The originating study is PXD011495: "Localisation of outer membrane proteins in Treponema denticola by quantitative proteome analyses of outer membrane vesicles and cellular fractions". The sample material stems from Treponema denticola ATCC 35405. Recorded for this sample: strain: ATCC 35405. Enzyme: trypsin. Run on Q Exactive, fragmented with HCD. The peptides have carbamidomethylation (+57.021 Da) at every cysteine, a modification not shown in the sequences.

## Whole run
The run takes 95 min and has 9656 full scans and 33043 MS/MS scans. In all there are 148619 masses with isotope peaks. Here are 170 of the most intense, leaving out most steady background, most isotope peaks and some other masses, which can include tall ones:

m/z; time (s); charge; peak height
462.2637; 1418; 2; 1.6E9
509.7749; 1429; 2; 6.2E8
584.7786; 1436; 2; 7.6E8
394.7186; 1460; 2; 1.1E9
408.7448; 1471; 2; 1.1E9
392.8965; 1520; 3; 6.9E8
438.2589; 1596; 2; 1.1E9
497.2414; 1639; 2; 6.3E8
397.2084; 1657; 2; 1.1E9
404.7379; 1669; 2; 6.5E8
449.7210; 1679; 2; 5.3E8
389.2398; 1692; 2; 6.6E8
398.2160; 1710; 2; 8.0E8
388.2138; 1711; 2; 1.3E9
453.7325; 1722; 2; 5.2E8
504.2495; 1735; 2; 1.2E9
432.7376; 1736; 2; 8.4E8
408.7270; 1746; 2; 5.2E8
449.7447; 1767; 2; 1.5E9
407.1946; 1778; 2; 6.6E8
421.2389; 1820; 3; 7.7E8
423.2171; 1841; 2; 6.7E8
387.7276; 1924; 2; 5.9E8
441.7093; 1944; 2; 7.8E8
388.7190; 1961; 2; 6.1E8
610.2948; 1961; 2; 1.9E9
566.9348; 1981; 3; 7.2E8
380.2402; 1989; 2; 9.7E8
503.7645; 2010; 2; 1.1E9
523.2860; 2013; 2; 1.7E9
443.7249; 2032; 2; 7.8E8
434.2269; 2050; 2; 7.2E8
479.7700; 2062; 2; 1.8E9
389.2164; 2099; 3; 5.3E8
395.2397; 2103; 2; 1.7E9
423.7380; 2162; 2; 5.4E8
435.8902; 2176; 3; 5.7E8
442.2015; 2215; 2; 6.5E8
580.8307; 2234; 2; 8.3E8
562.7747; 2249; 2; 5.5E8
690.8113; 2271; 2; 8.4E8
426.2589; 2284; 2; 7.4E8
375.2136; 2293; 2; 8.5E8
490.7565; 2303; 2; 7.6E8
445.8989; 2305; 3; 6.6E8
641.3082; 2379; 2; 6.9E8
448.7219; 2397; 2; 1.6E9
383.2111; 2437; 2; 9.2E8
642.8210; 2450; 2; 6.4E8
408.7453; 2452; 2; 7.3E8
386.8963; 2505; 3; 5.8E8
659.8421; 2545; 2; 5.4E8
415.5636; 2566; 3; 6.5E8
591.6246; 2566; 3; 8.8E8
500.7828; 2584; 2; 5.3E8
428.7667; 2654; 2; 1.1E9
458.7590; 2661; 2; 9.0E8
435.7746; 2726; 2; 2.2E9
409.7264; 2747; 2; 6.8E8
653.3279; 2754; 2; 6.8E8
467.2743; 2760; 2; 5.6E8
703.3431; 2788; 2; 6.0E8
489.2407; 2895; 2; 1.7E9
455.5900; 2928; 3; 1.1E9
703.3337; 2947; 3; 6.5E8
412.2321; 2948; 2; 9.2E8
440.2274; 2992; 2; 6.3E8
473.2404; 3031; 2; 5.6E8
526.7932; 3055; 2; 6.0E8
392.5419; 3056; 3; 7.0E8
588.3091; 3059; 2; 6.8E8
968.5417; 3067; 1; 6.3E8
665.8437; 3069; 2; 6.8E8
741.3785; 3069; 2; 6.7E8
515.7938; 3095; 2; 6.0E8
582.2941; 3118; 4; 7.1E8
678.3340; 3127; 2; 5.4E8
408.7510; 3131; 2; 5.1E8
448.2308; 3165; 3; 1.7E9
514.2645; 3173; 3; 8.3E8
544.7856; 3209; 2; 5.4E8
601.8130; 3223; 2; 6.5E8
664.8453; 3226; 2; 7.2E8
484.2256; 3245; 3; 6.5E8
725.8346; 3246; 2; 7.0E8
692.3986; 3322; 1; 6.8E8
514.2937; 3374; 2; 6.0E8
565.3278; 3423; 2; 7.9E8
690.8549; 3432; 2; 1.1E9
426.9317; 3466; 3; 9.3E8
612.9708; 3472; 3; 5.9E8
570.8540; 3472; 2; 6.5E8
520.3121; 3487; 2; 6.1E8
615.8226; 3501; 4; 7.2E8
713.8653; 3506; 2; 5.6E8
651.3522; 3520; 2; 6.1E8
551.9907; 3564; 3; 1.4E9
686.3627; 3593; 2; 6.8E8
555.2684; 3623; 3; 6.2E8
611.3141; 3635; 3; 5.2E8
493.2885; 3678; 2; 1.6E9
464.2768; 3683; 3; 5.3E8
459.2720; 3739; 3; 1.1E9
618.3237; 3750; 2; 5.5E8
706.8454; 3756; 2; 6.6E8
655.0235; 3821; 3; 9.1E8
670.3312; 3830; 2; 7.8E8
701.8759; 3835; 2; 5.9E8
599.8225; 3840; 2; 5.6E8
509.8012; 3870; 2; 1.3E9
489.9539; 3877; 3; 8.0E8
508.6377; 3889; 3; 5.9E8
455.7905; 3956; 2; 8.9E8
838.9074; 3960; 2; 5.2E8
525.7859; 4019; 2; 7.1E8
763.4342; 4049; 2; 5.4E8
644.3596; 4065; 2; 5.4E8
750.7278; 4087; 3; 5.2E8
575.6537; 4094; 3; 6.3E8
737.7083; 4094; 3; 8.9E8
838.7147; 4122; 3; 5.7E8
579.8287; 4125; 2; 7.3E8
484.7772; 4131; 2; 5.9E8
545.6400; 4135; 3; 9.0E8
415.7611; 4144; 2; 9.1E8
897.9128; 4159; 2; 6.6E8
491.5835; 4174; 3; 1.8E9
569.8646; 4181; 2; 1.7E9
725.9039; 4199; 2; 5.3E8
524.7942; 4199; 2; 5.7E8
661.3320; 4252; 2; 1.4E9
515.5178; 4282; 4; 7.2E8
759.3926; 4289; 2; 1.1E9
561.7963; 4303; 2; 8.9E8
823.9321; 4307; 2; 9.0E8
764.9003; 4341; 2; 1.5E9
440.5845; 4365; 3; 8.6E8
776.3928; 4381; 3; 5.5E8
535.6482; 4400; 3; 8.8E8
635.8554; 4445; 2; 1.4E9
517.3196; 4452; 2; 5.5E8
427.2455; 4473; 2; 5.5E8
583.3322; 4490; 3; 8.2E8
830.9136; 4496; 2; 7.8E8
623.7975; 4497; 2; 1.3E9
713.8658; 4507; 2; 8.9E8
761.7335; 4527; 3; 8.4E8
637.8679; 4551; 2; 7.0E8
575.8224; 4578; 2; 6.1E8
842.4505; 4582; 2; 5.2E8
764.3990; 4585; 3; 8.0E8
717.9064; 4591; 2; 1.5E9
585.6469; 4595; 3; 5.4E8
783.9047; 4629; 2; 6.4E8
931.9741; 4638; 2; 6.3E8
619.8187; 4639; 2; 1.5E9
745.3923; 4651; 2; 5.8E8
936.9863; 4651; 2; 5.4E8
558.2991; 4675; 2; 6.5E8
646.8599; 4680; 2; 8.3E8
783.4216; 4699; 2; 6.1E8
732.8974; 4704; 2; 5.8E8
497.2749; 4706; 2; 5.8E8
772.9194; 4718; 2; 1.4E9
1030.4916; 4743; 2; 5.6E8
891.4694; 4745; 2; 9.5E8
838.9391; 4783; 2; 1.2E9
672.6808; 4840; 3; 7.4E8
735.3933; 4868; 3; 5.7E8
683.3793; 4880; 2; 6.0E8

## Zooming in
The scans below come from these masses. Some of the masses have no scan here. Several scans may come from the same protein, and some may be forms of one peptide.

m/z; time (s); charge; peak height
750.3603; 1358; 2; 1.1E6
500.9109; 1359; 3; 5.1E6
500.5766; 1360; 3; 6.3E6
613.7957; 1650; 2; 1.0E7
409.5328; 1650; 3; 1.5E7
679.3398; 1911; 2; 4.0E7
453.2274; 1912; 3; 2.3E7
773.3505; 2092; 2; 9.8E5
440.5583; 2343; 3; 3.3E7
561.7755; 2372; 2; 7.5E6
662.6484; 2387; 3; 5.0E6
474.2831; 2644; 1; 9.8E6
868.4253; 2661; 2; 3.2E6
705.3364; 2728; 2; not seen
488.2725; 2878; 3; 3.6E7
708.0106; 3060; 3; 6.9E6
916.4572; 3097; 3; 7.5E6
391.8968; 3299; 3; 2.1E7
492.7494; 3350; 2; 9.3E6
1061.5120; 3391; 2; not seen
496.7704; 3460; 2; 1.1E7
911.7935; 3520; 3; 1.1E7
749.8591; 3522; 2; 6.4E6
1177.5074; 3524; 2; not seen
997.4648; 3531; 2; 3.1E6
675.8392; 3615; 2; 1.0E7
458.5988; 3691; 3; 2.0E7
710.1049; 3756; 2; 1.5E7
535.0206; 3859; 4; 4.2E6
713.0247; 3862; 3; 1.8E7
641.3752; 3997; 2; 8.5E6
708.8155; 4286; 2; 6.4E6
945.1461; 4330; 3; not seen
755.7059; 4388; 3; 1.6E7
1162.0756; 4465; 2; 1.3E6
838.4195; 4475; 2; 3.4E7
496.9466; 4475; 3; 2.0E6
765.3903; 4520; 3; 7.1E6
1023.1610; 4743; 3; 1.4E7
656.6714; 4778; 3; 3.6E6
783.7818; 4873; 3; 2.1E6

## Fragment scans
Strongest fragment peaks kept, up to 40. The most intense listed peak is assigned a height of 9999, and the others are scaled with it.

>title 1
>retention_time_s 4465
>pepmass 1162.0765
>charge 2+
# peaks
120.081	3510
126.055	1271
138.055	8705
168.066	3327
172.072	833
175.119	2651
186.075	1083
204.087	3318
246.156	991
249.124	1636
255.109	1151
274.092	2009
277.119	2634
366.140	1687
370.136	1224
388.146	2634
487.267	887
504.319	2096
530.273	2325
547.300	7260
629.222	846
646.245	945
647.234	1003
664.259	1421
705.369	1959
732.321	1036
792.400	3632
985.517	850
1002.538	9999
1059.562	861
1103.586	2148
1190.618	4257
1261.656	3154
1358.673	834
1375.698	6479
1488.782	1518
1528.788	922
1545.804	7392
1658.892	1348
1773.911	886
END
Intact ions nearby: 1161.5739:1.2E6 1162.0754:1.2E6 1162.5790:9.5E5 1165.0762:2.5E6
Candidate: FENGTDIGINASTPISGTPGFAR isolated at M+1
Reliability: 0.99
Could also be: none
Interpreted peaks:
175.119,y1
246.156,y2
547.300,y5
705.369,y7
792.400,y8
1002.538,y10
1103.586,y11
1190.618,y12
1261.656,y13
1375.698,y14
1488.782,y15
1545.804,y16
1658.892,y17
1773.911,y18
277.119,b2
664.259,b6
530.273,y5-NH3
985.517,y10-NH3
1358.673,y14-NH3
1528.788,y16-NH3
646.245,b6-H2O
647.234,b6-NH3
249.124,a2
172.072,internal NG
388.146,internal NGTD
120.081,imm(F)

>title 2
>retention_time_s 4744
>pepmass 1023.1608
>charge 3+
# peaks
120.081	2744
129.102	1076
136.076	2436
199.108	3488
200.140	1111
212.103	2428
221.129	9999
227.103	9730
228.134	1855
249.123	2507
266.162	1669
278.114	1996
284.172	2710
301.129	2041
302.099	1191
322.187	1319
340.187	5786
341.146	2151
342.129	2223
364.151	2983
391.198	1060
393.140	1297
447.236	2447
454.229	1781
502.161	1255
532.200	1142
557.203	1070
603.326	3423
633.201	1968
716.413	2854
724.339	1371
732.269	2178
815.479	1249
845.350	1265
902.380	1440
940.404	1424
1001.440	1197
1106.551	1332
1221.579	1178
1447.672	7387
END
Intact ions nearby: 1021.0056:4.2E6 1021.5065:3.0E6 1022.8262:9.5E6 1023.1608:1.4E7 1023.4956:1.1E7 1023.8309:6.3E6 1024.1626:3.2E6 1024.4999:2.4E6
Candidate: TFDADYNLLNPEIIPEDCMVLGVYHK isolated at M+1
Reliability: 0.90
Could also be: none
Interpreted peaks:
284.172,y2
447.236,y3
603.326,y5
716.413,y6
815.479,y7
1106.551,y9
1221.579,y10
1447.672,y12
724.339,y12^2
249.123,b2
364.151,b3
940.404,b8
129.102,y1-H2O
266.162,y2-H2O
532.200,b5-H2O
221.129,a2
199.108,internal PE-CO
200.140,internal NL-CO
212.103,internal NP
227.103,internal PE
228.134,internal NL
278.114,internal YN
301.129,internal YH
302.099,internal DAD
340.187,internal PEI
341.146,internal NPE
342.129,internal PED
391.198,internal YNL
393.140,internal DYN
454.229,internal LNPE
502.161,internal PEDC
633.201,internal PEDCM
732.269,internal PEDCMV
120.081,imm(F)
136.076,imm(Y)

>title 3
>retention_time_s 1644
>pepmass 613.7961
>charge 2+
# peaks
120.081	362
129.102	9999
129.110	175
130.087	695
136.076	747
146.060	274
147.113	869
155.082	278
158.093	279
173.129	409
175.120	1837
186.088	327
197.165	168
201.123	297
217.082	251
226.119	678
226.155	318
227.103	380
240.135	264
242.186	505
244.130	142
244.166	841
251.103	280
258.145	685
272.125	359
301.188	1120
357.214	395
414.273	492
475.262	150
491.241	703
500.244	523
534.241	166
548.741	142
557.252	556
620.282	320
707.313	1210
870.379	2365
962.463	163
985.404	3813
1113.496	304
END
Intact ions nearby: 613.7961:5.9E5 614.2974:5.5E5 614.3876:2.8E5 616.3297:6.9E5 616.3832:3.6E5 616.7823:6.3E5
Candidate: IKDYSENMAR
Reliability: 0.99
Could also be: none
Interpreted peaks:
175.120,y1
491.241,y4
620.282,y5
707.313,y6
870.379,y7
985.404,y8
1113.496,y9
557.252,y9^2
242.186,b2
357.214,b3
158.093,y1-NH3
548.741,y9-NH3^2
136.076,imm(Y)

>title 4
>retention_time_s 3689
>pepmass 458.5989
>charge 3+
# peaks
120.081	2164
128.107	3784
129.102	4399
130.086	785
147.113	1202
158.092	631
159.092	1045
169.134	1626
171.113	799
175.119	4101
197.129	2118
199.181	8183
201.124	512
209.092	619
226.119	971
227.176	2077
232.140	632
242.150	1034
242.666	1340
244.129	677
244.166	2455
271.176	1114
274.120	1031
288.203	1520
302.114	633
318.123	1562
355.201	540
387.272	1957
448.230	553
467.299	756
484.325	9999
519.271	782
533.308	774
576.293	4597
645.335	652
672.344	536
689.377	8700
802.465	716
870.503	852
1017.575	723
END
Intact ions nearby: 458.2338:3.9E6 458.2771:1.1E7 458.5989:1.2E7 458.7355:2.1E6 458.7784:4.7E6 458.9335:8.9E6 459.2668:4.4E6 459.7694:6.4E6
Candidate: IDKFGLTDPVIR
Reliability: 0.99
Could also be: none
Interpreted peaks:
175.119,y1
288.203,y2
387.272,y3
484.325,y4
242.666,y4^2
870.503,y8
1017.575,y9
158.092,y1-NH3
271.176,y2-NH3
467.299,y4-NH3
244.129,b4-NH3^2
201.124,a2
120.081,imm(F)

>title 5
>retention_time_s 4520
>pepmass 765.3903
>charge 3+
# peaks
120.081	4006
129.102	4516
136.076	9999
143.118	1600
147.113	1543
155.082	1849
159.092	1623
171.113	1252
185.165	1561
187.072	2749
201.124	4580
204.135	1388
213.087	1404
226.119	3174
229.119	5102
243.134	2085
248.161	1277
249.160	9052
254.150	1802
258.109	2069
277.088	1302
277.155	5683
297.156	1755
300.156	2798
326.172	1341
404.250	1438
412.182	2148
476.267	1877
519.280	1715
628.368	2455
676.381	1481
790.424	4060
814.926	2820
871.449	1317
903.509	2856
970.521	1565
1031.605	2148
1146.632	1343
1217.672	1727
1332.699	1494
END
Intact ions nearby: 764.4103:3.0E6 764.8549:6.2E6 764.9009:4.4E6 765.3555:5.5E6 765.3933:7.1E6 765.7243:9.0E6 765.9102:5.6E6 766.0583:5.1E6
Candidate: IYIEM[Oxidation]PGAADADKINSIIMGR
Reliability: 0.99
Could also be: none
Interpreted peaks:
476.267,y4
676.381,y6
790.424,y7
903.509,y8
1031.605,y9
1146.632,y10
1217.672,y11
1332.699,y12
814.926,y16^2
277.155,b2
519.280,b4
249.160,a2
155.082,internal PG
187.072,internal AD
201.124,internal SI
226.119,internal PGA
243.134,internal IE
258.109,internal AAD
277.088,internal EM[Oxidation]
297.156,internal PGAA
412.182,internal PGAAD
136.076,imm(Y)

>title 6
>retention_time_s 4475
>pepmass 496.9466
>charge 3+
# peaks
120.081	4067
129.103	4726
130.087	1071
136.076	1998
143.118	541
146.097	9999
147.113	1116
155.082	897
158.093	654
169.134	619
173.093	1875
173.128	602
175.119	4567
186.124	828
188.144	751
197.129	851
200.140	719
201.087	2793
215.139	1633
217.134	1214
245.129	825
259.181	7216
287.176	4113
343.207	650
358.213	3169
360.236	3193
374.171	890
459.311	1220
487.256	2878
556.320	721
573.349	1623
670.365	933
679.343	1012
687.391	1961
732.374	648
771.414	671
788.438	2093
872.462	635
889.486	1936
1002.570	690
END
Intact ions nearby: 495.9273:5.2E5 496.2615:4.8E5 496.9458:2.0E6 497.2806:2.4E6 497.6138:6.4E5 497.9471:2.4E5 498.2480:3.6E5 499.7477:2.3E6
Candidate: [Delta:H(2)C(2)]-IFAELTTNNVGKR
Reliability: 0.90
Could also be: none
Interpreted peaks:
175.119,y1
360.236,y3
573.349,y5
687.391,y6
788.438,y7
889.486,y8
1002.570,y9
287.176,b2
358.213,b3
487.256,b4
158.093,y1-NH3
343.207,y3-NH3
556.320,y5-NH3
670.365,y6-NH3
771.414,y7-NH3
872.462,y8-NH3
259.181,a2
173.093,internal AE-CO
186.124,internal GK
197.129,internal LT-H2O
201.087,internal AE
215.139,internal LT
120.081,imm(F)

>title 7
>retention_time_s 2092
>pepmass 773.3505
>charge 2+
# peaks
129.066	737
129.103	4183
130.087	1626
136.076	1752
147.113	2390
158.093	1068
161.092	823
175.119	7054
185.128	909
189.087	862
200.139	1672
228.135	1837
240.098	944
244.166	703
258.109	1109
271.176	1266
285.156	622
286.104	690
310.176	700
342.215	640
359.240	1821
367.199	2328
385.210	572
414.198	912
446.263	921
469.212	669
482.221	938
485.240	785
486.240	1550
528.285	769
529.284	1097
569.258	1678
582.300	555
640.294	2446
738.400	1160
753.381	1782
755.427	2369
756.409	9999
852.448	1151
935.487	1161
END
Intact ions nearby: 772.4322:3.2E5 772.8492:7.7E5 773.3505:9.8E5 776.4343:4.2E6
Candidate: TSDNQM[Oxidation]VIASDGYK isolated at M+1
Reliability: 0.99
Could also be: none
Interpreted peaks:
147.113,y1
310.176,y2
367.199,y3
482.221,y4
569.258,y5
640.294,y6
753.381,y7
852.448,y8
189.087,b2
129.103,y1-H2O
130.087,y1-NH3
935.487,y9-CH4SO
286.104,b3-H2O
161.092,a2
136.076,imm(Y)

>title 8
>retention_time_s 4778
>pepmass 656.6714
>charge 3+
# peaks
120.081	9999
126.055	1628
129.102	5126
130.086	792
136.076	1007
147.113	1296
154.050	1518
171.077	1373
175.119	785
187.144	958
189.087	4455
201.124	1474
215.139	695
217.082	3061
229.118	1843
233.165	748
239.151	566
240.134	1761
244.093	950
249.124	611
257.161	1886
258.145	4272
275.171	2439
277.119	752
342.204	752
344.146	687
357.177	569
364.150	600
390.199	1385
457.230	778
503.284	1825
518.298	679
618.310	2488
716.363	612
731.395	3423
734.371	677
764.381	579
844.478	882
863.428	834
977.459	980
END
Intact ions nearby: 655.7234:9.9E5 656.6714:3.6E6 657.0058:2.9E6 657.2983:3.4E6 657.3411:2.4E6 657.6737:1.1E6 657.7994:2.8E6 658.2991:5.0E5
Candidate: SEFEKIENFLLDLDQK
Reliability: 0.99
Could also be: none
Interpreted peaks:
147.113,y1
275.171,y2
390.199,y3
503.284,y4
618.310,y5
731.395,y6
844.478,y7
217.082,b2
364.150,b3
734.371,b6
977.459,b8
129.102,y1-H2O
130.086,y1-NH3
257.161,y2-H2O
258.145,y2-NH3
716.363,b6-H2O
189.087,a2
201.124,internal LD-CO
229.118,internal LD
244.093,internal EN
249.124,internal EF-CO
277.119,internal EF
342.204,internal LLD
344.146,internal DLD
357.177,internal IEN
457.230,internal LDLD
518.298,internal FEKI
120.081,imm(F)

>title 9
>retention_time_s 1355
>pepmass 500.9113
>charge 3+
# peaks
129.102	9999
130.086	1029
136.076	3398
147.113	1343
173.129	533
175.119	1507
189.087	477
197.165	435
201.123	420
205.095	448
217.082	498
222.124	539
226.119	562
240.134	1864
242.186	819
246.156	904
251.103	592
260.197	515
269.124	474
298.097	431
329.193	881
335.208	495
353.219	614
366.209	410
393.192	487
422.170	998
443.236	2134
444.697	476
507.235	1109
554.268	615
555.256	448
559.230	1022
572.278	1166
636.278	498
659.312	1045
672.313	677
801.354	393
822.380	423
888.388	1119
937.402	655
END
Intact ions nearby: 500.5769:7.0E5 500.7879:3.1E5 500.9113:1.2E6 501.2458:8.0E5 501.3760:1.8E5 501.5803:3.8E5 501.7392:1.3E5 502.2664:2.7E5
Candidate: EKIKDYSENM[Oxidation]AR isolated at M+1
Reliability: 0.90
Could also be: none
Interpreted peaks:
175.119,y1
246.156,y2
393.192,y3
507.235,y4
636.278,y5
554.268,b9^2
329.193,y3-CH4SO
443.236,y4-CH4SO
572.278,y5-CH4SO
659.312,y6-CH4SO
822.380,y7-CH4SO
937.402,y8-CH4SO
240.134,b2-H2O
353.219,b3-H2O
136.076,imm(Y)

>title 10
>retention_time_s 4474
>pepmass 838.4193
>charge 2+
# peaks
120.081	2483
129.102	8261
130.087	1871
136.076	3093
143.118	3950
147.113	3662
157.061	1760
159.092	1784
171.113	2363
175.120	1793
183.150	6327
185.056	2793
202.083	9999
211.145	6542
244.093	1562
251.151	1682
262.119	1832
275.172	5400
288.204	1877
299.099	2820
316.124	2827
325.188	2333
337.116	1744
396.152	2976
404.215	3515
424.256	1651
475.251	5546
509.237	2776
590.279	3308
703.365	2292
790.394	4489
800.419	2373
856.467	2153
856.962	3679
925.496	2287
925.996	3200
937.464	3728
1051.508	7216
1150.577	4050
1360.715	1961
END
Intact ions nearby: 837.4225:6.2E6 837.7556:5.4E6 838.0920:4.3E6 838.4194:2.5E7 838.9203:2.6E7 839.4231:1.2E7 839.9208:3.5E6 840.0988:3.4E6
Candidate: SNNPLVNFSLDAEGAK
Reliability: 0.99
Could also be: none
Interpreted peaks:
147.113,y1
275.172,y3
404.215,y4
475.251,y5
590.279,y6
703.365,y7
790.394,y8
937.464,y9
1051.508,y10
1150.577,y11
1360.715,y13
202.083,b2
316.124,b3
129.102,y1-H2O
130.087,y1-NH3
185.056,b2-NH3
299.099,b3-NH3
396.152,b4-NH3
509.237,b5-NH3
183.150,internal PL-CO
211.145,internal PL
262.119,internal NF
325.188,internal NPL
424.256,internal NPLV
120.081,imm(F)

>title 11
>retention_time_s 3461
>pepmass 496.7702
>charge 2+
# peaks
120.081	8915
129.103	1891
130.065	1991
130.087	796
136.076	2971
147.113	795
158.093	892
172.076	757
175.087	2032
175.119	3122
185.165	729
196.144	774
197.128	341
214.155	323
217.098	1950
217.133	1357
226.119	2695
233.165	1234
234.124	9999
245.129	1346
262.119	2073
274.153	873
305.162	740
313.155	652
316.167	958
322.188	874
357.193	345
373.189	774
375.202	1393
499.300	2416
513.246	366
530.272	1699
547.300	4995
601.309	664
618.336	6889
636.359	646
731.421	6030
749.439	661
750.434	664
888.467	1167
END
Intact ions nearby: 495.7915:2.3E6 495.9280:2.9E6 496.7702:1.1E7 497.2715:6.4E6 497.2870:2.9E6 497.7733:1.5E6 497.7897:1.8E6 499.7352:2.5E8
Candidate: NFIAPQFR
Reliability: 0.99
Could also be: none
Interpreted peaks:
175.119,y1
322.188,y2
547.300,y4
274.153,y4^2
618.336,y5
731.421,y6
262.119,b2
375.202,b3
158.093,y1-NH3
305.162,y2-NH3
530.272,y4-NH3
601.309,y5-NH3
357.193,b3-H2O
234.124,a2
226.119,internal PQ
373.189,internal PQF
120.081,imm(F)

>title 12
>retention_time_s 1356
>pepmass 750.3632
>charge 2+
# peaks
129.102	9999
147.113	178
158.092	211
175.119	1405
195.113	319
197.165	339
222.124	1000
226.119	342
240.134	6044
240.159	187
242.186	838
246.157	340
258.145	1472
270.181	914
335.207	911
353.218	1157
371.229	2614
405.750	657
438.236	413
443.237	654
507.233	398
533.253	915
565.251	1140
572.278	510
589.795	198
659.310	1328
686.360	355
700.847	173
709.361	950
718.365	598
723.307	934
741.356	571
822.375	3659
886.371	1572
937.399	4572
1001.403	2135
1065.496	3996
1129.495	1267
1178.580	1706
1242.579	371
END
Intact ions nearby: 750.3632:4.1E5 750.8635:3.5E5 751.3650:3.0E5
Candidate: EKIKDYSENM[Oxidation]AR
Reliability: 0.99
Could also be: none
Interpreted peaks:
175.119,y1
246.157,y2
507.233,y4
723.307,y6
886.371,y7
1001.403,y8
1129.495,y9
565.251,y9^2
1242.579,y10
258.145,b2
371.229,b3
158.092,y1-NH3
443.237,y4-CH4SO
572.278,y5-CH4SO
659.310,y6-CH4SO
822.375,y7-CH4SO
937.399,y8-CH4SO
1065.496,y9-CH4SO
533.253,y9-CH4SO^2
1178.580,y10-CH4SO
240.134,b2-H2O
353.218,b3-H2O
718.365,precursor-CH4SO^2
741.356,precursor-H2O^2

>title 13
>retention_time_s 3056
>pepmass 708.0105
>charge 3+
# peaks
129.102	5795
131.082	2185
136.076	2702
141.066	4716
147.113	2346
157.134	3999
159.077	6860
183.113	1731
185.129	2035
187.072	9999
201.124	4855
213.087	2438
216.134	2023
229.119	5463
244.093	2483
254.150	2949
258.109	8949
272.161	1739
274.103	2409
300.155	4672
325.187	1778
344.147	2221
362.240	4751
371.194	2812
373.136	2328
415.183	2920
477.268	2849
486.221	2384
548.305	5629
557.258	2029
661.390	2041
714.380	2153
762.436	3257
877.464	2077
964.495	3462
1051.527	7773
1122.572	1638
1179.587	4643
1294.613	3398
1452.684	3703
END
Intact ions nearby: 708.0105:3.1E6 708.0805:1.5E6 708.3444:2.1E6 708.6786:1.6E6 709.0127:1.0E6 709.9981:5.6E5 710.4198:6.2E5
Candidate: ADLDAAISADGASSDTIADSKK
Reliability: 0.99
Could also be: none
Interpreted peaks:
147.113,y1
362.240,y3
477.268,y4
548.305,y5
661.390,y6
762.436,y7
877.464,y8
964.495,y9
1051.527,y10
1122.572,y11
1179.587,y12
1294.613,y13
1452.684,y15
187.072,b2
300.155,b3
415.183,b4
486.221,b5
557.258,b6
129.102,y1-H2O
159.077,a2
272.161,a3
157.134,internal AI-CO
183.113,internal IS-H2O
185.129,internal AI
201.124,internal IS
216.134,internal SK
229.119,internal DL
244.093,internal ADG
258.109,internal DAA
274.103,internal SAD
344.147,internal DLD
371.194,internal LDAA

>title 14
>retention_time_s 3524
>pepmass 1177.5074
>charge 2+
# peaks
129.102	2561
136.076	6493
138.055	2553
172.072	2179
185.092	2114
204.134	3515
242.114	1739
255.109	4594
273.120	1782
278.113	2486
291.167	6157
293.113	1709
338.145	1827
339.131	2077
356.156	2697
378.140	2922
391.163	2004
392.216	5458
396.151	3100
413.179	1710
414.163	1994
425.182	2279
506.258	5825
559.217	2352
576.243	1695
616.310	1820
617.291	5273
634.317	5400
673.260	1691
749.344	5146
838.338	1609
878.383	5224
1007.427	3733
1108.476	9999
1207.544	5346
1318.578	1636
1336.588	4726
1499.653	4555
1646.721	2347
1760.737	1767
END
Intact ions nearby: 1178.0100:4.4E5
Candidate: NGTTGYNFYEVTEEDQNTSGK
Reliability: 0.99
Could also be: none
Interpreted peaks:
204.134,y2
291.167,y3
392.216,y4
506.258,y5
634.317,y6
749.344,y7
878.383,y8
1007.427,y9
1108.476,y10
1207.544,y11
1336.588,y12
1499.653,y13
1646.721,y14
172.072,b2
273.120,b3
129.102,y1-H2O
616.310,y6-H2O
617.291,y6-NH3
1318.578,y12-H2O
255.109,b3-H2O
356.156,b4-H2O
413.179,b5-H2O
414.163,b5-NH3
576.243,b6-H2O
838.338,b8-NH3
278.113,internal YN
293.113,internal YE
425.182,internal YNF
136.076,imm(Y)

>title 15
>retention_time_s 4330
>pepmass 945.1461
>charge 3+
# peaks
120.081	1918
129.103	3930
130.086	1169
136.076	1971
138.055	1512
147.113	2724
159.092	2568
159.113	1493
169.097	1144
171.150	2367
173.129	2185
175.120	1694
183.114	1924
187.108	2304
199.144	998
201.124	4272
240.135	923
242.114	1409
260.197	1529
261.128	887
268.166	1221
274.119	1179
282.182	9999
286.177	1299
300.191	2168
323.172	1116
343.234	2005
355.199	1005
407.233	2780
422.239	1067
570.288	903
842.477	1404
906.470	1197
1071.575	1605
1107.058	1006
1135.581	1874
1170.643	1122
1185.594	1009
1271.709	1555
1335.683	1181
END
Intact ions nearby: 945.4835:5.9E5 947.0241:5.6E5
Candidate: LSVVSASWETSVNHTVTQGTNNIM[Oxidation]LK isolated at M+1
Reliability: 0.85
Could also be: none
Interpreted peaks:
147.113,y1
260.197,y2
407.233,y3
906.470,y8
1135.581,y10
201.124,b2
300.191,b3
129.103,y1-H2O
130.086,y1-NH3
343.234,y3-CH4SO
842.477,y8-CH4SO
1071.575,y10-CH4SO
1170.643,y11-CH4SO
183.114,b2-H2O
282.182,b3-H2O
173.129,a2
159.113,internal SV-CO
169.097,internal SV-H2O
171.150,internal VV-CO
187.108,internal SV
199.144,internal VV
261.128,internal IM[Oxidation]
268.166,internal SVV-H2O
274.119,internal SW
286.177,internal SVV
159.092,imm(W)

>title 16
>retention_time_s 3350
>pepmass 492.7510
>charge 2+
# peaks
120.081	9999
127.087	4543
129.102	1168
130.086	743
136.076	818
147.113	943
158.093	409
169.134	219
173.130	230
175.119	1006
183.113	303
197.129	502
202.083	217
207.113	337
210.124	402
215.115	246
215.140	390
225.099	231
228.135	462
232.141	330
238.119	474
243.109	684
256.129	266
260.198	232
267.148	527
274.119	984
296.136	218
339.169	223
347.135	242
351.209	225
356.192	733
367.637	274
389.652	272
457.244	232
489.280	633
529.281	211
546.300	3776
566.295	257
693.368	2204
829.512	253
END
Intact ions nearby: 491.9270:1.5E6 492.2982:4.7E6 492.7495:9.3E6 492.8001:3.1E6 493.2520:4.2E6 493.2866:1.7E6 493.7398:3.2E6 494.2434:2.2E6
Candidate: GSFFGGSIGR
Reliability: 0.99
Could also be: none
Interpreted peaks:
175.119,y1
232.141,y2
489.280,y5
546.300,y6
693.368,y7
158.093,y1-NH3
215.115,y2-NH3
274.119,b3-H2O
202.083,internal GGS
120.081,imm(F)

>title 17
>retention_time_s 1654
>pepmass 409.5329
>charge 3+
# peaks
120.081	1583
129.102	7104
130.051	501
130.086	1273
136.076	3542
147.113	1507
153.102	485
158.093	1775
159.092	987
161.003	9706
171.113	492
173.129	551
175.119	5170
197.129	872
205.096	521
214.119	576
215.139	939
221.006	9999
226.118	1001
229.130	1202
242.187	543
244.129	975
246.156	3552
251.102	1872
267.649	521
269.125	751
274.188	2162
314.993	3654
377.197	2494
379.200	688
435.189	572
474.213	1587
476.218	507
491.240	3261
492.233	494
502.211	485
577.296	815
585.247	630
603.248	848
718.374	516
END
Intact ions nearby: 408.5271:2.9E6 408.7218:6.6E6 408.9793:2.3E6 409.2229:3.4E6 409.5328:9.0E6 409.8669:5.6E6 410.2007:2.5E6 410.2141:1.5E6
Same neutral mass as scan 3, in a different charge state and at about the same time. Recurring here: scan 3's b2, y1 and y4.
Candidate: IKDYSENMAR
Reliability: 0.98
Could also be: none
Interpreted peaks:
175.119,y1
246.156,y2
377.197,y3
491.240,y4
242.187,b2
158.093,y1-NH3
229.130,y2-NH3
474.213,y4-NH3
136.076,imm(Y)

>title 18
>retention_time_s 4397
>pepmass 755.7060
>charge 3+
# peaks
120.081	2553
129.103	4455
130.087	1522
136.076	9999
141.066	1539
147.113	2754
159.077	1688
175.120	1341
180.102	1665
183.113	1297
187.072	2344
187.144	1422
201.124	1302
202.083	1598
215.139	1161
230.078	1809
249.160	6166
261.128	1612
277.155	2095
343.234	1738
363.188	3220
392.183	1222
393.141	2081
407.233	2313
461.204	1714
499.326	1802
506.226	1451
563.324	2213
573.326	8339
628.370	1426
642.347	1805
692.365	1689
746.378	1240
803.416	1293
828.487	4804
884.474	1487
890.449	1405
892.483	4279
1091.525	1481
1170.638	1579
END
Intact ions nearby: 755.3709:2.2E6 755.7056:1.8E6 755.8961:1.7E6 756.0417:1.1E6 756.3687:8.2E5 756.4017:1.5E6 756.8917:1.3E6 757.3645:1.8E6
Candidate: ADVDKLIEM[Oxidation]AASNSTEPLSEK isolated at M+1
Reliability: 0.90
Could also be: none
Interpreted peaks:
147.113,y1
363.188,y3
573.326,y5
803.416,y7
890.449,y8
1091.525,y10
187.072,b2
642.347,b6
884.474,b8
129.103,y1-H2O
130.087,y1-NH3
159.077,a2
461.204,internal IEM[Oxidation]A

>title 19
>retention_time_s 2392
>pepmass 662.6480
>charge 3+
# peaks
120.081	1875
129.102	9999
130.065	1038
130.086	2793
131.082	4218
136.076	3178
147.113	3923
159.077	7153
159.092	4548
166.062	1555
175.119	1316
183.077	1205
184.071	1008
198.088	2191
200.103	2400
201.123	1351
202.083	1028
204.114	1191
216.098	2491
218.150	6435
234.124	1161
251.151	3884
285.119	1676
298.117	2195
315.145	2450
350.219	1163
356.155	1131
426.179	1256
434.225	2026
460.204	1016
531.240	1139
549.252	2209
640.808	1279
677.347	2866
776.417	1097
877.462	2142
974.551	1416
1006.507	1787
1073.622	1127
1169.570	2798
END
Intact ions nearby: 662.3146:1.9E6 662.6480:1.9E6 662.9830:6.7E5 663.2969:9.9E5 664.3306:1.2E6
Candidate: TGGSAQWQYETVKDTDAK isolated at M+1
Reliability: 0.99
Could also be: none
Interpreted peaks:
147.113,y1
218.150,y2
434.225,y4
549.252,y5
677.347,y6
776.417,y7
877.462,y8
1006.507,y9
1169.570,y10
159.077,b2
216.098,b3
129.102,y1-H2O
130.086,y1-NH3
201.123,y2-NH3
531.240,y5-H2O
640.808,y11-NH3^2
198.088,b3-H2O
285.119,b4-H2O
356.155,b5-H2O
131.082,a2
184.071,internal GGS-H2O
200.103,internal AQ
202.083,internal GGS
315.145,internal QW
460.204,internal KDTD
136.076,imm(Y)
159.092,imm(W)

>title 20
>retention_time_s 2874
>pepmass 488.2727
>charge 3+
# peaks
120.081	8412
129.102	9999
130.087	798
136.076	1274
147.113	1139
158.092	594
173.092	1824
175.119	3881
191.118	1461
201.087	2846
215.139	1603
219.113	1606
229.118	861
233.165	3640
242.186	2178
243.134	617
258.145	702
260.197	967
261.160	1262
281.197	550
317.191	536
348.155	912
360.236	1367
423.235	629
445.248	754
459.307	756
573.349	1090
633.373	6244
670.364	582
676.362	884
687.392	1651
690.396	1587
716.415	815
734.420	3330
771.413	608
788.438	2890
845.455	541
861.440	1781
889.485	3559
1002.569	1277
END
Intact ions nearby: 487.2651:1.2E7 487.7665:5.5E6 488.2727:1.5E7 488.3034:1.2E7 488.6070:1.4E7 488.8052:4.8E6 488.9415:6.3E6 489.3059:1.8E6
Relative to scan 6, the neutral mass is about 26.02 Da lighter. Recurring here: that scan's y1, y3, y5, y6, y7, y8 and y9. Shifted by that mass: scan 6's b2 to 261.160.
Candidate: IFAELTTNNVGKR
Reliability: 0.99
Could also be: none
Interpreted peaks:
175.119,y1
360.236,y3
459.307,y4
573.349,y5
687.392,y6
788.438,y7
889.485,y8
445.248,y8^2
1002.569,y9
261.160,b2
158.092,y1-NH3
670.364,y6-NH3
771.413,y7-NH3
233.165,a2
173.092,internal AE-CO
191.118,internal FA-CO
201.087,internal AE
215.139,internal LT
219.113,internal FA
243.134,internal EL
348.155,internal FAE
120.081,imm(F)

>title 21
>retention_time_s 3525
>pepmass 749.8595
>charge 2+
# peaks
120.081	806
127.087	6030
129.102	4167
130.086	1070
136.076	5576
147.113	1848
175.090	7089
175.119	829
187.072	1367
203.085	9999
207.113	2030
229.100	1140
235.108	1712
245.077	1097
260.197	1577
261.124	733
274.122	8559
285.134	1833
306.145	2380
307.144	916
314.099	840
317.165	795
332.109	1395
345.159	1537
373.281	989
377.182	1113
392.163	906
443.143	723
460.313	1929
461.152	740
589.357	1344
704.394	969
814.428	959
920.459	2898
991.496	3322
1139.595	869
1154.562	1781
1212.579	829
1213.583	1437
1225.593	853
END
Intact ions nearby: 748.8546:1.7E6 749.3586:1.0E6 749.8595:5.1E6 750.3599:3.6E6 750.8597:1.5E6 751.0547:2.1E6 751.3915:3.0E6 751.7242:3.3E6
Candidate: AMAAYASEDESLLK
Reliability: 0.99
Could also be: none
Interpreted peaks:
147.113,y1
260.197,y2
373.281,y3
460.313,y4
589.357,y5
920.459,y8
991.496,y9
1154.562,y10
1225.593,y11
203.085,b2
274.122,b3
345.159,b4
129.102,y1-H2O
130.086,y1-NH3
175.090,a2
317.165,a4
207.113,internal AY-CO
235.108,internal AY
245.077,internal ED
306.145,internal AAY
314.099,internal SED-H2O
332.109,internal SED
377.182,internal AAYA
461.152,internal SEDE
136.076,imm(Y)

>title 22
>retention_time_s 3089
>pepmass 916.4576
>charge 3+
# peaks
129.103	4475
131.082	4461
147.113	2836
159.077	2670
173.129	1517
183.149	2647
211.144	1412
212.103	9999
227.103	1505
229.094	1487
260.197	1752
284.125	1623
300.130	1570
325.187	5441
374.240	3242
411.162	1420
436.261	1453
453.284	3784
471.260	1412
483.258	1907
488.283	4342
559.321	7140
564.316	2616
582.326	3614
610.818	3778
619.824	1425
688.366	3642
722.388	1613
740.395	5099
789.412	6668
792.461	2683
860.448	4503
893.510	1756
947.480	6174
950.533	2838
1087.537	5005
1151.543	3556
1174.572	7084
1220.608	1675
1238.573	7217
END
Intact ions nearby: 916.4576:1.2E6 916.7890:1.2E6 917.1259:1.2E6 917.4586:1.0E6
Candidate: SAPNLKEPITGGSGSISGM[Oxidation]SATEANNLK
Reliability: 0.99
Could also be: none
Interpreted peaks:
147.113,y1
260.197,y2
374.240,y3
488.283,y4
559.321,y5
688.366,y6
789.412,y7
860.448,y8
947.480,y9
1151.543,y11
1238.573,y12
159.077,b2
483.258,b5
740.395,b7
950.533,b9
129.103,y1-H2O
471.260,y4-NH3
1087.537,y11-CH4SO
1174.572,y12-CH4SO
722.388,b7-H2O
131.082,a2
183.149,internal PI-CO
211.144,internal PI
212.103,internal PN
227.103,internal EP
229.094,internal NN
300.130,internal ANN
325.187,internal PNL
453.284,internal PNLK
582.326,internal PNLKE

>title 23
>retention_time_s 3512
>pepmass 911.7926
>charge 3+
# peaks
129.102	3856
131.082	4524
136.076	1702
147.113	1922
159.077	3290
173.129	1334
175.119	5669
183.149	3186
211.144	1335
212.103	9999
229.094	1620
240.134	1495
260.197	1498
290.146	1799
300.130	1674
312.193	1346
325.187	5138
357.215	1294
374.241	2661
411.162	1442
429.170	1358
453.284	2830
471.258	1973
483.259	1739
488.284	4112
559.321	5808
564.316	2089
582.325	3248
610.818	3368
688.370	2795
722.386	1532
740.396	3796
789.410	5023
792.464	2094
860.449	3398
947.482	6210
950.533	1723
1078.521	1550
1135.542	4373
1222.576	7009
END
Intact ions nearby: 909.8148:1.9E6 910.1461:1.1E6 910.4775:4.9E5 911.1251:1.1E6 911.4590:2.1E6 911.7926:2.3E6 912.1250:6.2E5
Candidate: SAPNLKEPITGGSGSISGMSATEANNLK isolated at M+2
Reliability: 0.99
Could also be: none
Interpreted peaks:
147.113,y1
260.197,y2
374.241,y3
488.284,y4
559.321,y5
688.370,y6
789.410,y7
860.449,y8
947.482,y9
1078.521,y10
1135.542,y11
1222.576,y12
159.077,b2
483.259,b5
740.396,b7
950.533,b9
129.102,y1-H2O
357.215,y3-NH3
471.258,y4-NH3
722.386,b7-H2O
131.082,a2
183.149,internal PI-CO
211.144,internal PI
212.103,internal PN
229.094,internal NN
300.130,internal ANN
312.193,internal PIT
325.187,internal PNL
453.284,internal PNLK
582.325,internal PNLKE

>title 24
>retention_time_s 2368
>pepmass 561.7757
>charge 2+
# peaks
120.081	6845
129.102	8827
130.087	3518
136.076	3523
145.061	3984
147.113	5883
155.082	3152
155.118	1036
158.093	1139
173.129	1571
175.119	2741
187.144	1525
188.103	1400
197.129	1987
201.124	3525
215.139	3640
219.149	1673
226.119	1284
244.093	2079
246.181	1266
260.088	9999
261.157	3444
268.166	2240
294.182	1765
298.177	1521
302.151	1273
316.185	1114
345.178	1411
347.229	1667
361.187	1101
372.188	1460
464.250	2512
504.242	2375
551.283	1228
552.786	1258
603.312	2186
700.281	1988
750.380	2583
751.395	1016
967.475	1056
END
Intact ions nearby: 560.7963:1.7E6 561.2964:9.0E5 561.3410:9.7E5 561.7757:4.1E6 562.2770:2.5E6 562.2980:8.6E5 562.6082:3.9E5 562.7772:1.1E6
Candidate: SGDIFVNENK
Reliability: 0.99
Could also be: none
Interpreted peaks:
147.113,y1
261.157,y2
504.242,y4
603.312,y5
750.380,y6
145.061,b2
260.088,b3
129.102,y1-H2O
130.087,y1-NH3
372.188,y3-H2O
244.093,internal NE
361.187,internal FVN
120.081,imm(F)

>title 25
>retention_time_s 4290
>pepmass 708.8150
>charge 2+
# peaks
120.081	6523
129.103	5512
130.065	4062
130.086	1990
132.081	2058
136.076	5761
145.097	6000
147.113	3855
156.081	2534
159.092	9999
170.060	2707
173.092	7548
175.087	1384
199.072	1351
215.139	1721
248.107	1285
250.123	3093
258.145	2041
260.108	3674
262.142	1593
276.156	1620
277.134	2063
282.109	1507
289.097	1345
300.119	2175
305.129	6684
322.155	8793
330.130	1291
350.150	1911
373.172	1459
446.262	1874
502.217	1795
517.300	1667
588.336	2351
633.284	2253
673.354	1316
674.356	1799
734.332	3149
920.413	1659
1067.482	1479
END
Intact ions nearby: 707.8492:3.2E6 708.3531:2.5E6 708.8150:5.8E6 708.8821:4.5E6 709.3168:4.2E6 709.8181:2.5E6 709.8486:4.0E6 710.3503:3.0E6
Candidate: WYFWTNQEDK
Reliability: 0.99
Could also be: none
Interpreted peaks:
147.113,y1
262.142,y2
633.284,y5
734.332,y6
920.413,y7
1067.482,y8
350.150,b2
129.103,y1-H2O
130.086,y1-NH3
373.172,y3-H2O
502.217,y4-NH3
322.155,a2
120.081,imm(F)
136.076,imm(Y)
159.092,imm(W)

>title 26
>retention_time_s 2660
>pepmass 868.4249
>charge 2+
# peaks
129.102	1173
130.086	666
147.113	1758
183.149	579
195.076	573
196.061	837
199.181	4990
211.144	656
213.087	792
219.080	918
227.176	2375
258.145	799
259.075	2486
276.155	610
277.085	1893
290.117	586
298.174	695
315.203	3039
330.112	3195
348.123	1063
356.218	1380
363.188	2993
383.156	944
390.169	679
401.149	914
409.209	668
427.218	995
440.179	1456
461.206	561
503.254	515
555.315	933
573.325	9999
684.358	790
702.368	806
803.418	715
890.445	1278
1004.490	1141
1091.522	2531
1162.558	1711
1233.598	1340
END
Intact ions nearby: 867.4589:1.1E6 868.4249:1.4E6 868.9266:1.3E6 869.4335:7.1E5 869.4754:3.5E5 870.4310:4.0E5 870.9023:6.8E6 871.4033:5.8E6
Candidate: LIEM[Oxidation]AASNSTEPLSEK
Reliability: 0.99
Could also be: none
Interpreted peaks:
147.113,y1
276.155,y2
363.188,y3
573.325,y5
702.368,y6
803.418,y7
890.445,y8
1004.490,y9
1091.522,y10
1162.558,y11
1233.598,y12
227.176,b2
356.218,b3
503.254,b4
129.102,y1-H2O
130.086,y1-NH3
258.145,y2-H2O
555.315,y5-H2O
684.358,y6-H2O
199.181,a2
183.149,internal PL-CO
211.144,internal PL
219.080,internal M[Oxidation]A
259.075,internal EM[Oxidation]-H2O
277.085,internal EM[Oxidation]
290.117,internal M[Oxidation]AA
298.174,internal PLS
330.112,internal EM[Oxidation]A-H2O
348.123,internal EM[Oxidation]A
390.169,internal IEM[Oxidation]
427.218,internal EPLS
461.206,internal IEM[Oxidation]A

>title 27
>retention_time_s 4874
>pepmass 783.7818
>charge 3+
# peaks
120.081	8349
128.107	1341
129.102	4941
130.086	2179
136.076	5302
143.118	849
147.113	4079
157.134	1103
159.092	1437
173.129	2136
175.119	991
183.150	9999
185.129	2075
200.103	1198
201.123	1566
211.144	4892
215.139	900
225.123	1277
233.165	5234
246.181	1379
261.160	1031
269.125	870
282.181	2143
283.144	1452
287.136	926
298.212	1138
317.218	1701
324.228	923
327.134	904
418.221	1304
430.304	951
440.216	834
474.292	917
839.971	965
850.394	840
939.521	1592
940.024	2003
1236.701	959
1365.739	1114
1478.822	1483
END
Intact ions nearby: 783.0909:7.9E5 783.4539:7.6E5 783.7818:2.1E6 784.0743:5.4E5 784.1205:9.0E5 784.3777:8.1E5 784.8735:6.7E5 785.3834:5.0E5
Candidate: FIPIAQSILETAYRDSILGIK isolated at M+1
Reliability: 0.90
Could also be: none
Interpreted peaks:
147.113,y1
317.218,y3
430.304,y4
1236.701,y11
1365.739,y12
1478.822,y13
839.971,y15^2
939.521,y17^2
261.160,b2
129.102,y1-H2O
130.086,y1-NH3
233.165,a2
157.134,internal IA-CO
173.129,internal SI-CO
183.150,internal IP-CO
185.129,internal IA
200.103,internal AQ
201.123,internal SI
211.144,internal IP
269.125,internal AQS-H2O
282.181,internal PIA
287.136,internal AQS
324.228,internal IPI
120.081,imm(F)
136.076,imm(Y)
940.024,y17^2 M+1

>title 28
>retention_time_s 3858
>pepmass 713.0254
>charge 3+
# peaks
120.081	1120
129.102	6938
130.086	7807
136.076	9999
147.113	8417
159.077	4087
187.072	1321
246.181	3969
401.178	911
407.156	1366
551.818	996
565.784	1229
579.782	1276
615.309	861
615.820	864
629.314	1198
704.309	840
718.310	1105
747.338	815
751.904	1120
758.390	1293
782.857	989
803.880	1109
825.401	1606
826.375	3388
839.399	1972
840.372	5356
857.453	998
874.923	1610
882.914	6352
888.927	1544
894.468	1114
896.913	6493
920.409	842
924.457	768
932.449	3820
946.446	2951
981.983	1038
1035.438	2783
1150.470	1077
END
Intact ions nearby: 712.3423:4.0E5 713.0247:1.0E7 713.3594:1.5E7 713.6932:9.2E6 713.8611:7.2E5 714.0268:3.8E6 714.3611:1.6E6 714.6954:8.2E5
Candidate: DAYGIDERDDREPFLVVK
Reliability: 0.98
Could also be: none
Interpreted peaks:
147.113,y1
246.181,y2
551.818,y9^2
751.904,y12^2
894.468,y15^2
187.072,b2
407.156,b4
920.409,b8
1035.438,b9
1150.470,b10
718.310,b12^2
840.372,b14^2
896.913,b15^2
946.446,b16^2
129.102,y1-H2O
130.086,y1-NH3
857.453,y14-NH3^2
159.077,a2
401.178,internal DER
120.081,imm(F)
136.076,imm(Y)

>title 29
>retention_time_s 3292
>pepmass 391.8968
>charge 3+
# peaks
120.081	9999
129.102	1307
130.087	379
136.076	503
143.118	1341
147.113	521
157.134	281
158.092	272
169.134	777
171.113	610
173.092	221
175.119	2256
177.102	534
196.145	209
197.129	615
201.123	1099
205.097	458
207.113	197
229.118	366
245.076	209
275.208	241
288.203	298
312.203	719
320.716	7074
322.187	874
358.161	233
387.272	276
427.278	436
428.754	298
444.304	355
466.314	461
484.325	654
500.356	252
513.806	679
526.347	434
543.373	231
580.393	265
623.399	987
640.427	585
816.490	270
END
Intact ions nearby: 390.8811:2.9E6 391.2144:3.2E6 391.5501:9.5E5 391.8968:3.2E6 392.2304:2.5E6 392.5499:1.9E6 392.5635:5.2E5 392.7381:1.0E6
Candidate: FGLTDPVIRR
Reliability: 0.99
Could also be: none
Interpreted peaks:
175.119,y1
444.304,y3
543.373,y4
640.427,y5
320.716,y5^2
428.754,y7^2
513.806,y9^2
205.097,b2
158.092,y1-NH3
427.278,y3-NH3
526.347,y4-NH3
623.399,y5-NH3
312.203,y5-NH3^2
177.102,a2
143.118,internal GL-CO
169.134,internal PV-CO
171.113,internal GL
197.129,internal PV
466.314,internal PVIR
120.081,imm(F)

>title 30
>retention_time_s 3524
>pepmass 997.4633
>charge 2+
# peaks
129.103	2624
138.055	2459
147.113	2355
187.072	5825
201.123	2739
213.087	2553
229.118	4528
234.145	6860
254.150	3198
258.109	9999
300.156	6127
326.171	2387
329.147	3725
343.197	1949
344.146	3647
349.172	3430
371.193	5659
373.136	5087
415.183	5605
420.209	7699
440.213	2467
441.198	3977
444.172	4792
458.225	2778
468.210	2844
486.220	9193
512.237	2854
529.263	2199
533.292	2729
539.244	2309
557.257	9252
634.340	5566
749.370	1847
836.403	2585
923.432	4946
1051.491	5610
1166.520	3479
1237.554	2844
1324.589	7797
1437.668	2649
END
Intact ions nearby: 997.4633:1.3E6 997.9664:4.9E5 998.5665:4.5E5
Relative to scan 13, the neutral mass is about 128.10 Da lighter. Recurring here: scan 13's b2, b3, b4, b5, b6 and y1. Shifted by that mass: that scan's y3 to 234.145 (y2 here), y4 to 349.172 (y3 here), y5 to 420.209 (y4 here), y6 to 533.292 (y5 here), y7 to 634.340 (y6 here).
Candidate: ADLDAAISADGASSDTIADSK
Reliability: 0.99
Could also be: none
Interpreted peaks:
147.113,y1
234.145,y2
349.172,y3
420.209,y4
533.292,y5
634.340,y6
749.370,y7
836.403,y8
923.432,y9
1051.491,y11
1166.520,y12
1237.554,y13
1324.589,y14
1437.668,y15
187.072,b2
300.156,b3
415.183,b4
486.220,b5
557.257,b6
129.103,y1-H2O
468.210,b5-H2O
539.244,b6-H2O
458.225,a5
529.263,a6
201.123,internal IS
229.118,internal DL
258.109,internal DAA
343.197,internal AAIS
344.146,internal DLD
371.193,internal LDAA

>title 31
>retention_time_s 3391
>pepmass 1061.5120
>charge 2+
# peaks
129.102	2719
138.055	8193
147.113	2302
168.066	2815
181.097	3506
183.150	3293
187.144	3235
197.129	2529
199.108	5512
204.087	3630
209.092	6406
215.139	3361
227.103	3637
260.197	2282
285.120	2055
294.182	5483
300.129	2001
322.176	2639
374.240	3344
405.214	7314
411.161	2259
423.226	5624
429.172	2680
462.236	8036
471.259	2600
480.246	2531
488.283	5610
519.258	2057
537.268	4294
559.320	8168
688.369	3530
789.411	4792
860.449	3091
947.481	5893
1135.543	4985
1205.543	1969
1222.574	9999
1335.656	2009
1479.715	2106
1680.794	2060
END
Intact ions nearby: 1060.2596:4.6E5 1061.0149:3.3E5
Candidate: EPITGGSGSISGMSATEANNLK isolated at M+1
Reliability: 0.99
Could also be: none
Interpreted peaks:
147.113,y1
260.197,y2
374.240,y3
488.283,y4
559.320,y5
688.369,y6
789.411,y7
860.449,y8
947.481,y9
1135.543,y11
1222.574,y12
1335.656,y13
1479.715,y15
1680.794,y18
227.103,b2
129.102,y1-H2O
471.259,y4-NH3
1205.543,y12-NH3
209.092,b2-H2O
322.176,b3-H2O
423.226,b4-H2O
480.246,b5-H2O
537.268,b6-H2O
199.108,a2
187.144,internal IT-CO
197.129,internal IT-H2O
215.139,internal IT
300.129,internal ANN
429.172,internal EANN

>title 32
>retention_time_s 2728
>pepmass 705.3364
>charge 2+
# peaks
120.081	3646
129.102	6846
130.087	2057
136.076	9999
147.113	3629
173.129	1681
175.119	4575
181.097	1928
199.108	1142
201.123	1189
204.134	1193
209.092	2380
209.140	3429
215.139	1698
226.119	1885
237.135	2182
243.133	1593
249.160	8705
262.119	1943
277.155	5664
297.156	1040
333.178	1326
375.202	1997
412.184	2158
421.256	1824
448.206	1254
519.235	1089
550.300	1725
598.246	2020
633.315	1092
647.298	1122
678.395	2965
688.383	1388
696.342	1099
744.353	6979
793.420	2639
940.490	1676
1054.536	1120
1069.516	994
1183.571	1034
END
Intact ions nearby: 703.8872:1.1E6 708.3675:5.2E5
Against scan 5, this peptide measures about 884.49 Da lighter. Shared peaks include that scan's b2. Shifted by that mass: that scan's y9 to 147.113 (y1 here), y11 to 333.178 (y3 here), y12 to 448.206 (y4 here).
Candidate: IYIEM[Oxidation]PGAADADK
Reliability: 0.95
Could also be: none
Interpreted peaks:
147.113,y1
333.178,y3
448.206,y4
647.298,y7
744.353,y8
277.155,b2
129.102,y1-H2O
130.087,y1-NH3
1069.516,y11-CH4SO
249.160,a2
215.139,internal IE-CO
226.119,internal PGA
243.133,internal IE
297.156,internal PGAA
412.184,internal PGAAD
136.076,imm(Y)

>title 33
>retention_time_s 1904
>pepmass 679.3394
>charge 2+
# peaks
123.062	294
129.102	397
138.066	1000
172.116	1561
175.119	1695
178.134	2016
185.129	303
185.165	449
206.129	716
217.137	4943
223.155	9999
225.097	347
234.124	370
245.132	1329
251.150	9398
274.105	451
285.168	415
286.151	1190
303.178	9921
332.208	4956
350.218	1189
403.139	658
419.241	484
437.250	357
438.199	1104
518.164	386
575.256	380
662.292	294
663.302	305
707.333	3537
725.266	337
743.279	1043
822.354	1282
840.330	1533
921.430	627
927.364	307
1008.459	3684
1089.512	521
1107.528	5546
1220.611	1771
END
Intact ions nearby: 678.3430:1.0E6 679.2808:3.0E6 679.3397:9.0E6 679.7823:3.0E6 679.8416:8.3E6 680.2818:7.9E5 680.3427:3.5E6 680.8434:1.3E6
Candidate: HLVSVDTSTDQR
Reliability: 0.99
Could also be: none
Interpreted peaks:
175.119,y1
303.178,y2
707.333,y6
822.354,y7
921.430,y8
1008.459,y9
1107.528,y10
1220.611,y11
251.150,b2
350.218,b3
437.250,b4
285.168,y2-H2O
286.151,y2-NH3
1089.512,y10-H2O
332.208,b3-H2O
419.241,b4-H2O
223.155,a2

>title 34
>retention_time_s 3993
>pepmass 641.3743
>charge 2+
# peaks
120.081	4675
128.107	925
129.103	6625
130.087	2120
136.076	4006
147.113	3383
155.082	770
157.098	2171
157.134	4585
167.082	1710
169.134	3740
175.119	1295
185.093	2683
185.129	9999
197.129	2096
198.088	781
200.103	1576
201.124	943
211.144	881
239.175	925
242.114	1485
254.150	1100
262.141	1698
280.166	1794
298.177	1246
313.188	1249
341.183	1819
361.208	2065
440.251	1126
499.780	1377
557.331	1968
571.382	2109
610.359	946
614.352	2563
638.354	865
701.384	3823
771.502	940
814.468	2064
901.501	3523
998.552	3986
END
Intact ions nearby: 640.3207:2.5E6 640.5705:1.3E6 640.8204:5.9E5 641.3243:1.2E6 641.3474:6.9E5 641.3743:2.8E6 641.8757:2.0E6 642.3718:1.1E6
Candidate: LAVPSLSGPVVDK
Reliability: 0.99
Could also be: none
Interpreted peaks:
147.113,y1
262.141,y2
361.208,y3
557.331,y5
614.352,y6
701.384,y7
814.468,y8
901.501,y9
998.552,y10
499.780,y10^2
185.129,b2
129.103,y1-H2O
130.087,y1-NH3
157.134,a2
155.082,internal GP
157.098,internal PS-CO
167.082,internal PS-H2O
169.134,internal VP-CO
185.093,internal PS
197.129,internal VP
201.124,internal SL
242.114,internal SGP
254.150,internal GPV
280.166,internal PSL-H2O
298.177,internal PSL
341.183,internal SGPV

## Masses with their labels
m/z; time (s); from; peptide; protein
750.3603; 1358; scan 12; EKIKDYSENM[Oxidation]AR; secD
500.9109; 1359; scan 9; EKIKDYSENM[Oxidation]AR isolated at M+1; secD
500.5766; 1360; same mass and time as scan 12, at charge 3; EKIKDYSENM[Oxidation]AR; secD
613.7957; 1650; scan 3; IKDYSENMAR; secD
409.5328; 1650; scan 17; IKDYSENMAR; secD
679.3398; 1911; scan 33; HLVSVDTSTDQR; secD
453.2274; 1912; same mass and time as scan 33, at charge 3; HLVSVDTSTDQR; secD
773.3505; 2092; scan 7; TSDNQM[Oxidation]VIASDGYK isolated at M+1; Antigen, putative (Q73KZ9)
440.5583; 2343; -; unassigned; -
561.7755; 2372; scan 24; SGDIFVNENK; Antigen, putative (Q73KZ9)
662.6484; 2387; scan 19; TGGSAQWQYETVKDTDAK isolated at M+1; Antigen, putative (Q73KZ9)
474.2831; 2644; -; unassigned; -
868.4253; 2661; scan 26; LIEM[Oxidation]AASNSTEPLSEK; secD
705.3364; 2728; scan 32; IYIEM[Oxidation]PGAADADK; secD
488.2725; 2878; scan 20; IFAELTTNNVGKR; secD
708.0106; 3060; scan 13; ADLDAAISADGASSDTIADSKK; secD
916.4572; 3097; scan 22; SAPNLKEPITGGSGSISGM[Oxidation]SATEANNLK; secD
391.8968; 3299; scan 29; FGLTDPVIRR; secD
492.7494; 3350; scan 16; GSFFGGSIGR; TPM domain-containing protein (Q73P43)
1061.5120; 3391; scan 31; EPITGGSGSISGMSATEANNLK isolated at M+1; secD
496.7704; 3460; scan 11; NFIAPQFR; TPM domain-containing protein (Q73P43)
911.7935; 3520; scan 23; SAPNLKEPITGGSGSISGMSATEANNLK isolated at M+2; secD
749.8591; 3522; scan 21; AMAAYASEDESLLK; TPM domain-containing protein (Q73P43)
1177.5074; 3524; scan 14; NGTTGYNFYEVTEEDQNTSGK; Antigen, putative (Q73KZ9)
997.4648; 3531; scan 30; ADLDAAISADGASSDTIADSK; secD
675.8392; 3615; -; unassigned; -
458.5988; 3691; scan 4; IDKFGLTDPVIR; secD
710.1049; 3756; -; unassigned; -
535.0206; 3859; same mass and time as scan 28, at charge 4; DAYGIDERDDREPFLVVK; secD
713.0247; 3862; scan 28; DAYGIDERDDREPFLVVK; secD
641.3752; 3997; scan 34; LAVPSLSGPVVDK; TPM domain-containing protein (Q73P43)
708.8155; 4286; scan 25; WYFWTNQEDK; secD
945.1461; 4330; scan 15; LSVVSASWETSVNHTVTQGTNNIM[Oxidation]LK isolated at M+1; Antigen, putative (Q73KZ9)
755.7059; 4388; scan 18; ADVDKLIEM[Oxidation]AASNSTEPLSEK isolated at M+1; secD
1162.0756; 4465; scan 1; FENGTDIGINASTPISGTPGFAR isolated at M+1; Antigen, putative (Q73KZ9)
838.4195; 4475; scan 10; SNNPLVNFSLDAEGAK; secD
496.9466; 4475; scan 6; [Delta:H(2)C(2)]-IFAELTTNNVGKR; secD
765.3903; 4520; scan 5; IYIEM[Oxidation]PGAADADKINSIIMGR; secD
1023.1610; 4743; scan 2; TFDADYNLLNPEIIPEDCMVLGVYHK isolated at M+1; secD
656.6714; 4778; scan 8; SEFEKIENFLLDLDQK; TPM domain-containing protein (Q73P43)
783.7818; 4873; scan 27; FIPIAQSILETAYRDSILGIK isolated at M+1; secD

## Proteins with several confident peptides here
- Scans 1, 7, 14, 15, 19 and 24: 6 peptides of Antigen, putative (TDE_2068, Q73KZ9). These scans cover residues 94-119, 147-169, 320-329, 475-495, 760-773 and 794-811 of its 826 residues.
- Scans 2, 3, 4, 5, 6, 9, 10, 12, 13, 17, 18, 20, 22, 23, 25, 26, 27, 28, 29, 30, 31, 32 and 33: 19 peptides of Protein translocase subunit SecD (secD, Q73PW4). These scans cover residues 27-36, 44-76, 116-136, 159-180, 194-206, 212-232, 259-302, 311-351 and 362-389 of its 587 residues.
- Scans 8, 11, 16, 21 and 34: 5 peptides of TPM domain-containing protein (TDE_0956, Q73P43). These scans cover residues 26-38, 45-60, 134-141, 155-168 and 228-237 of its 264 residues.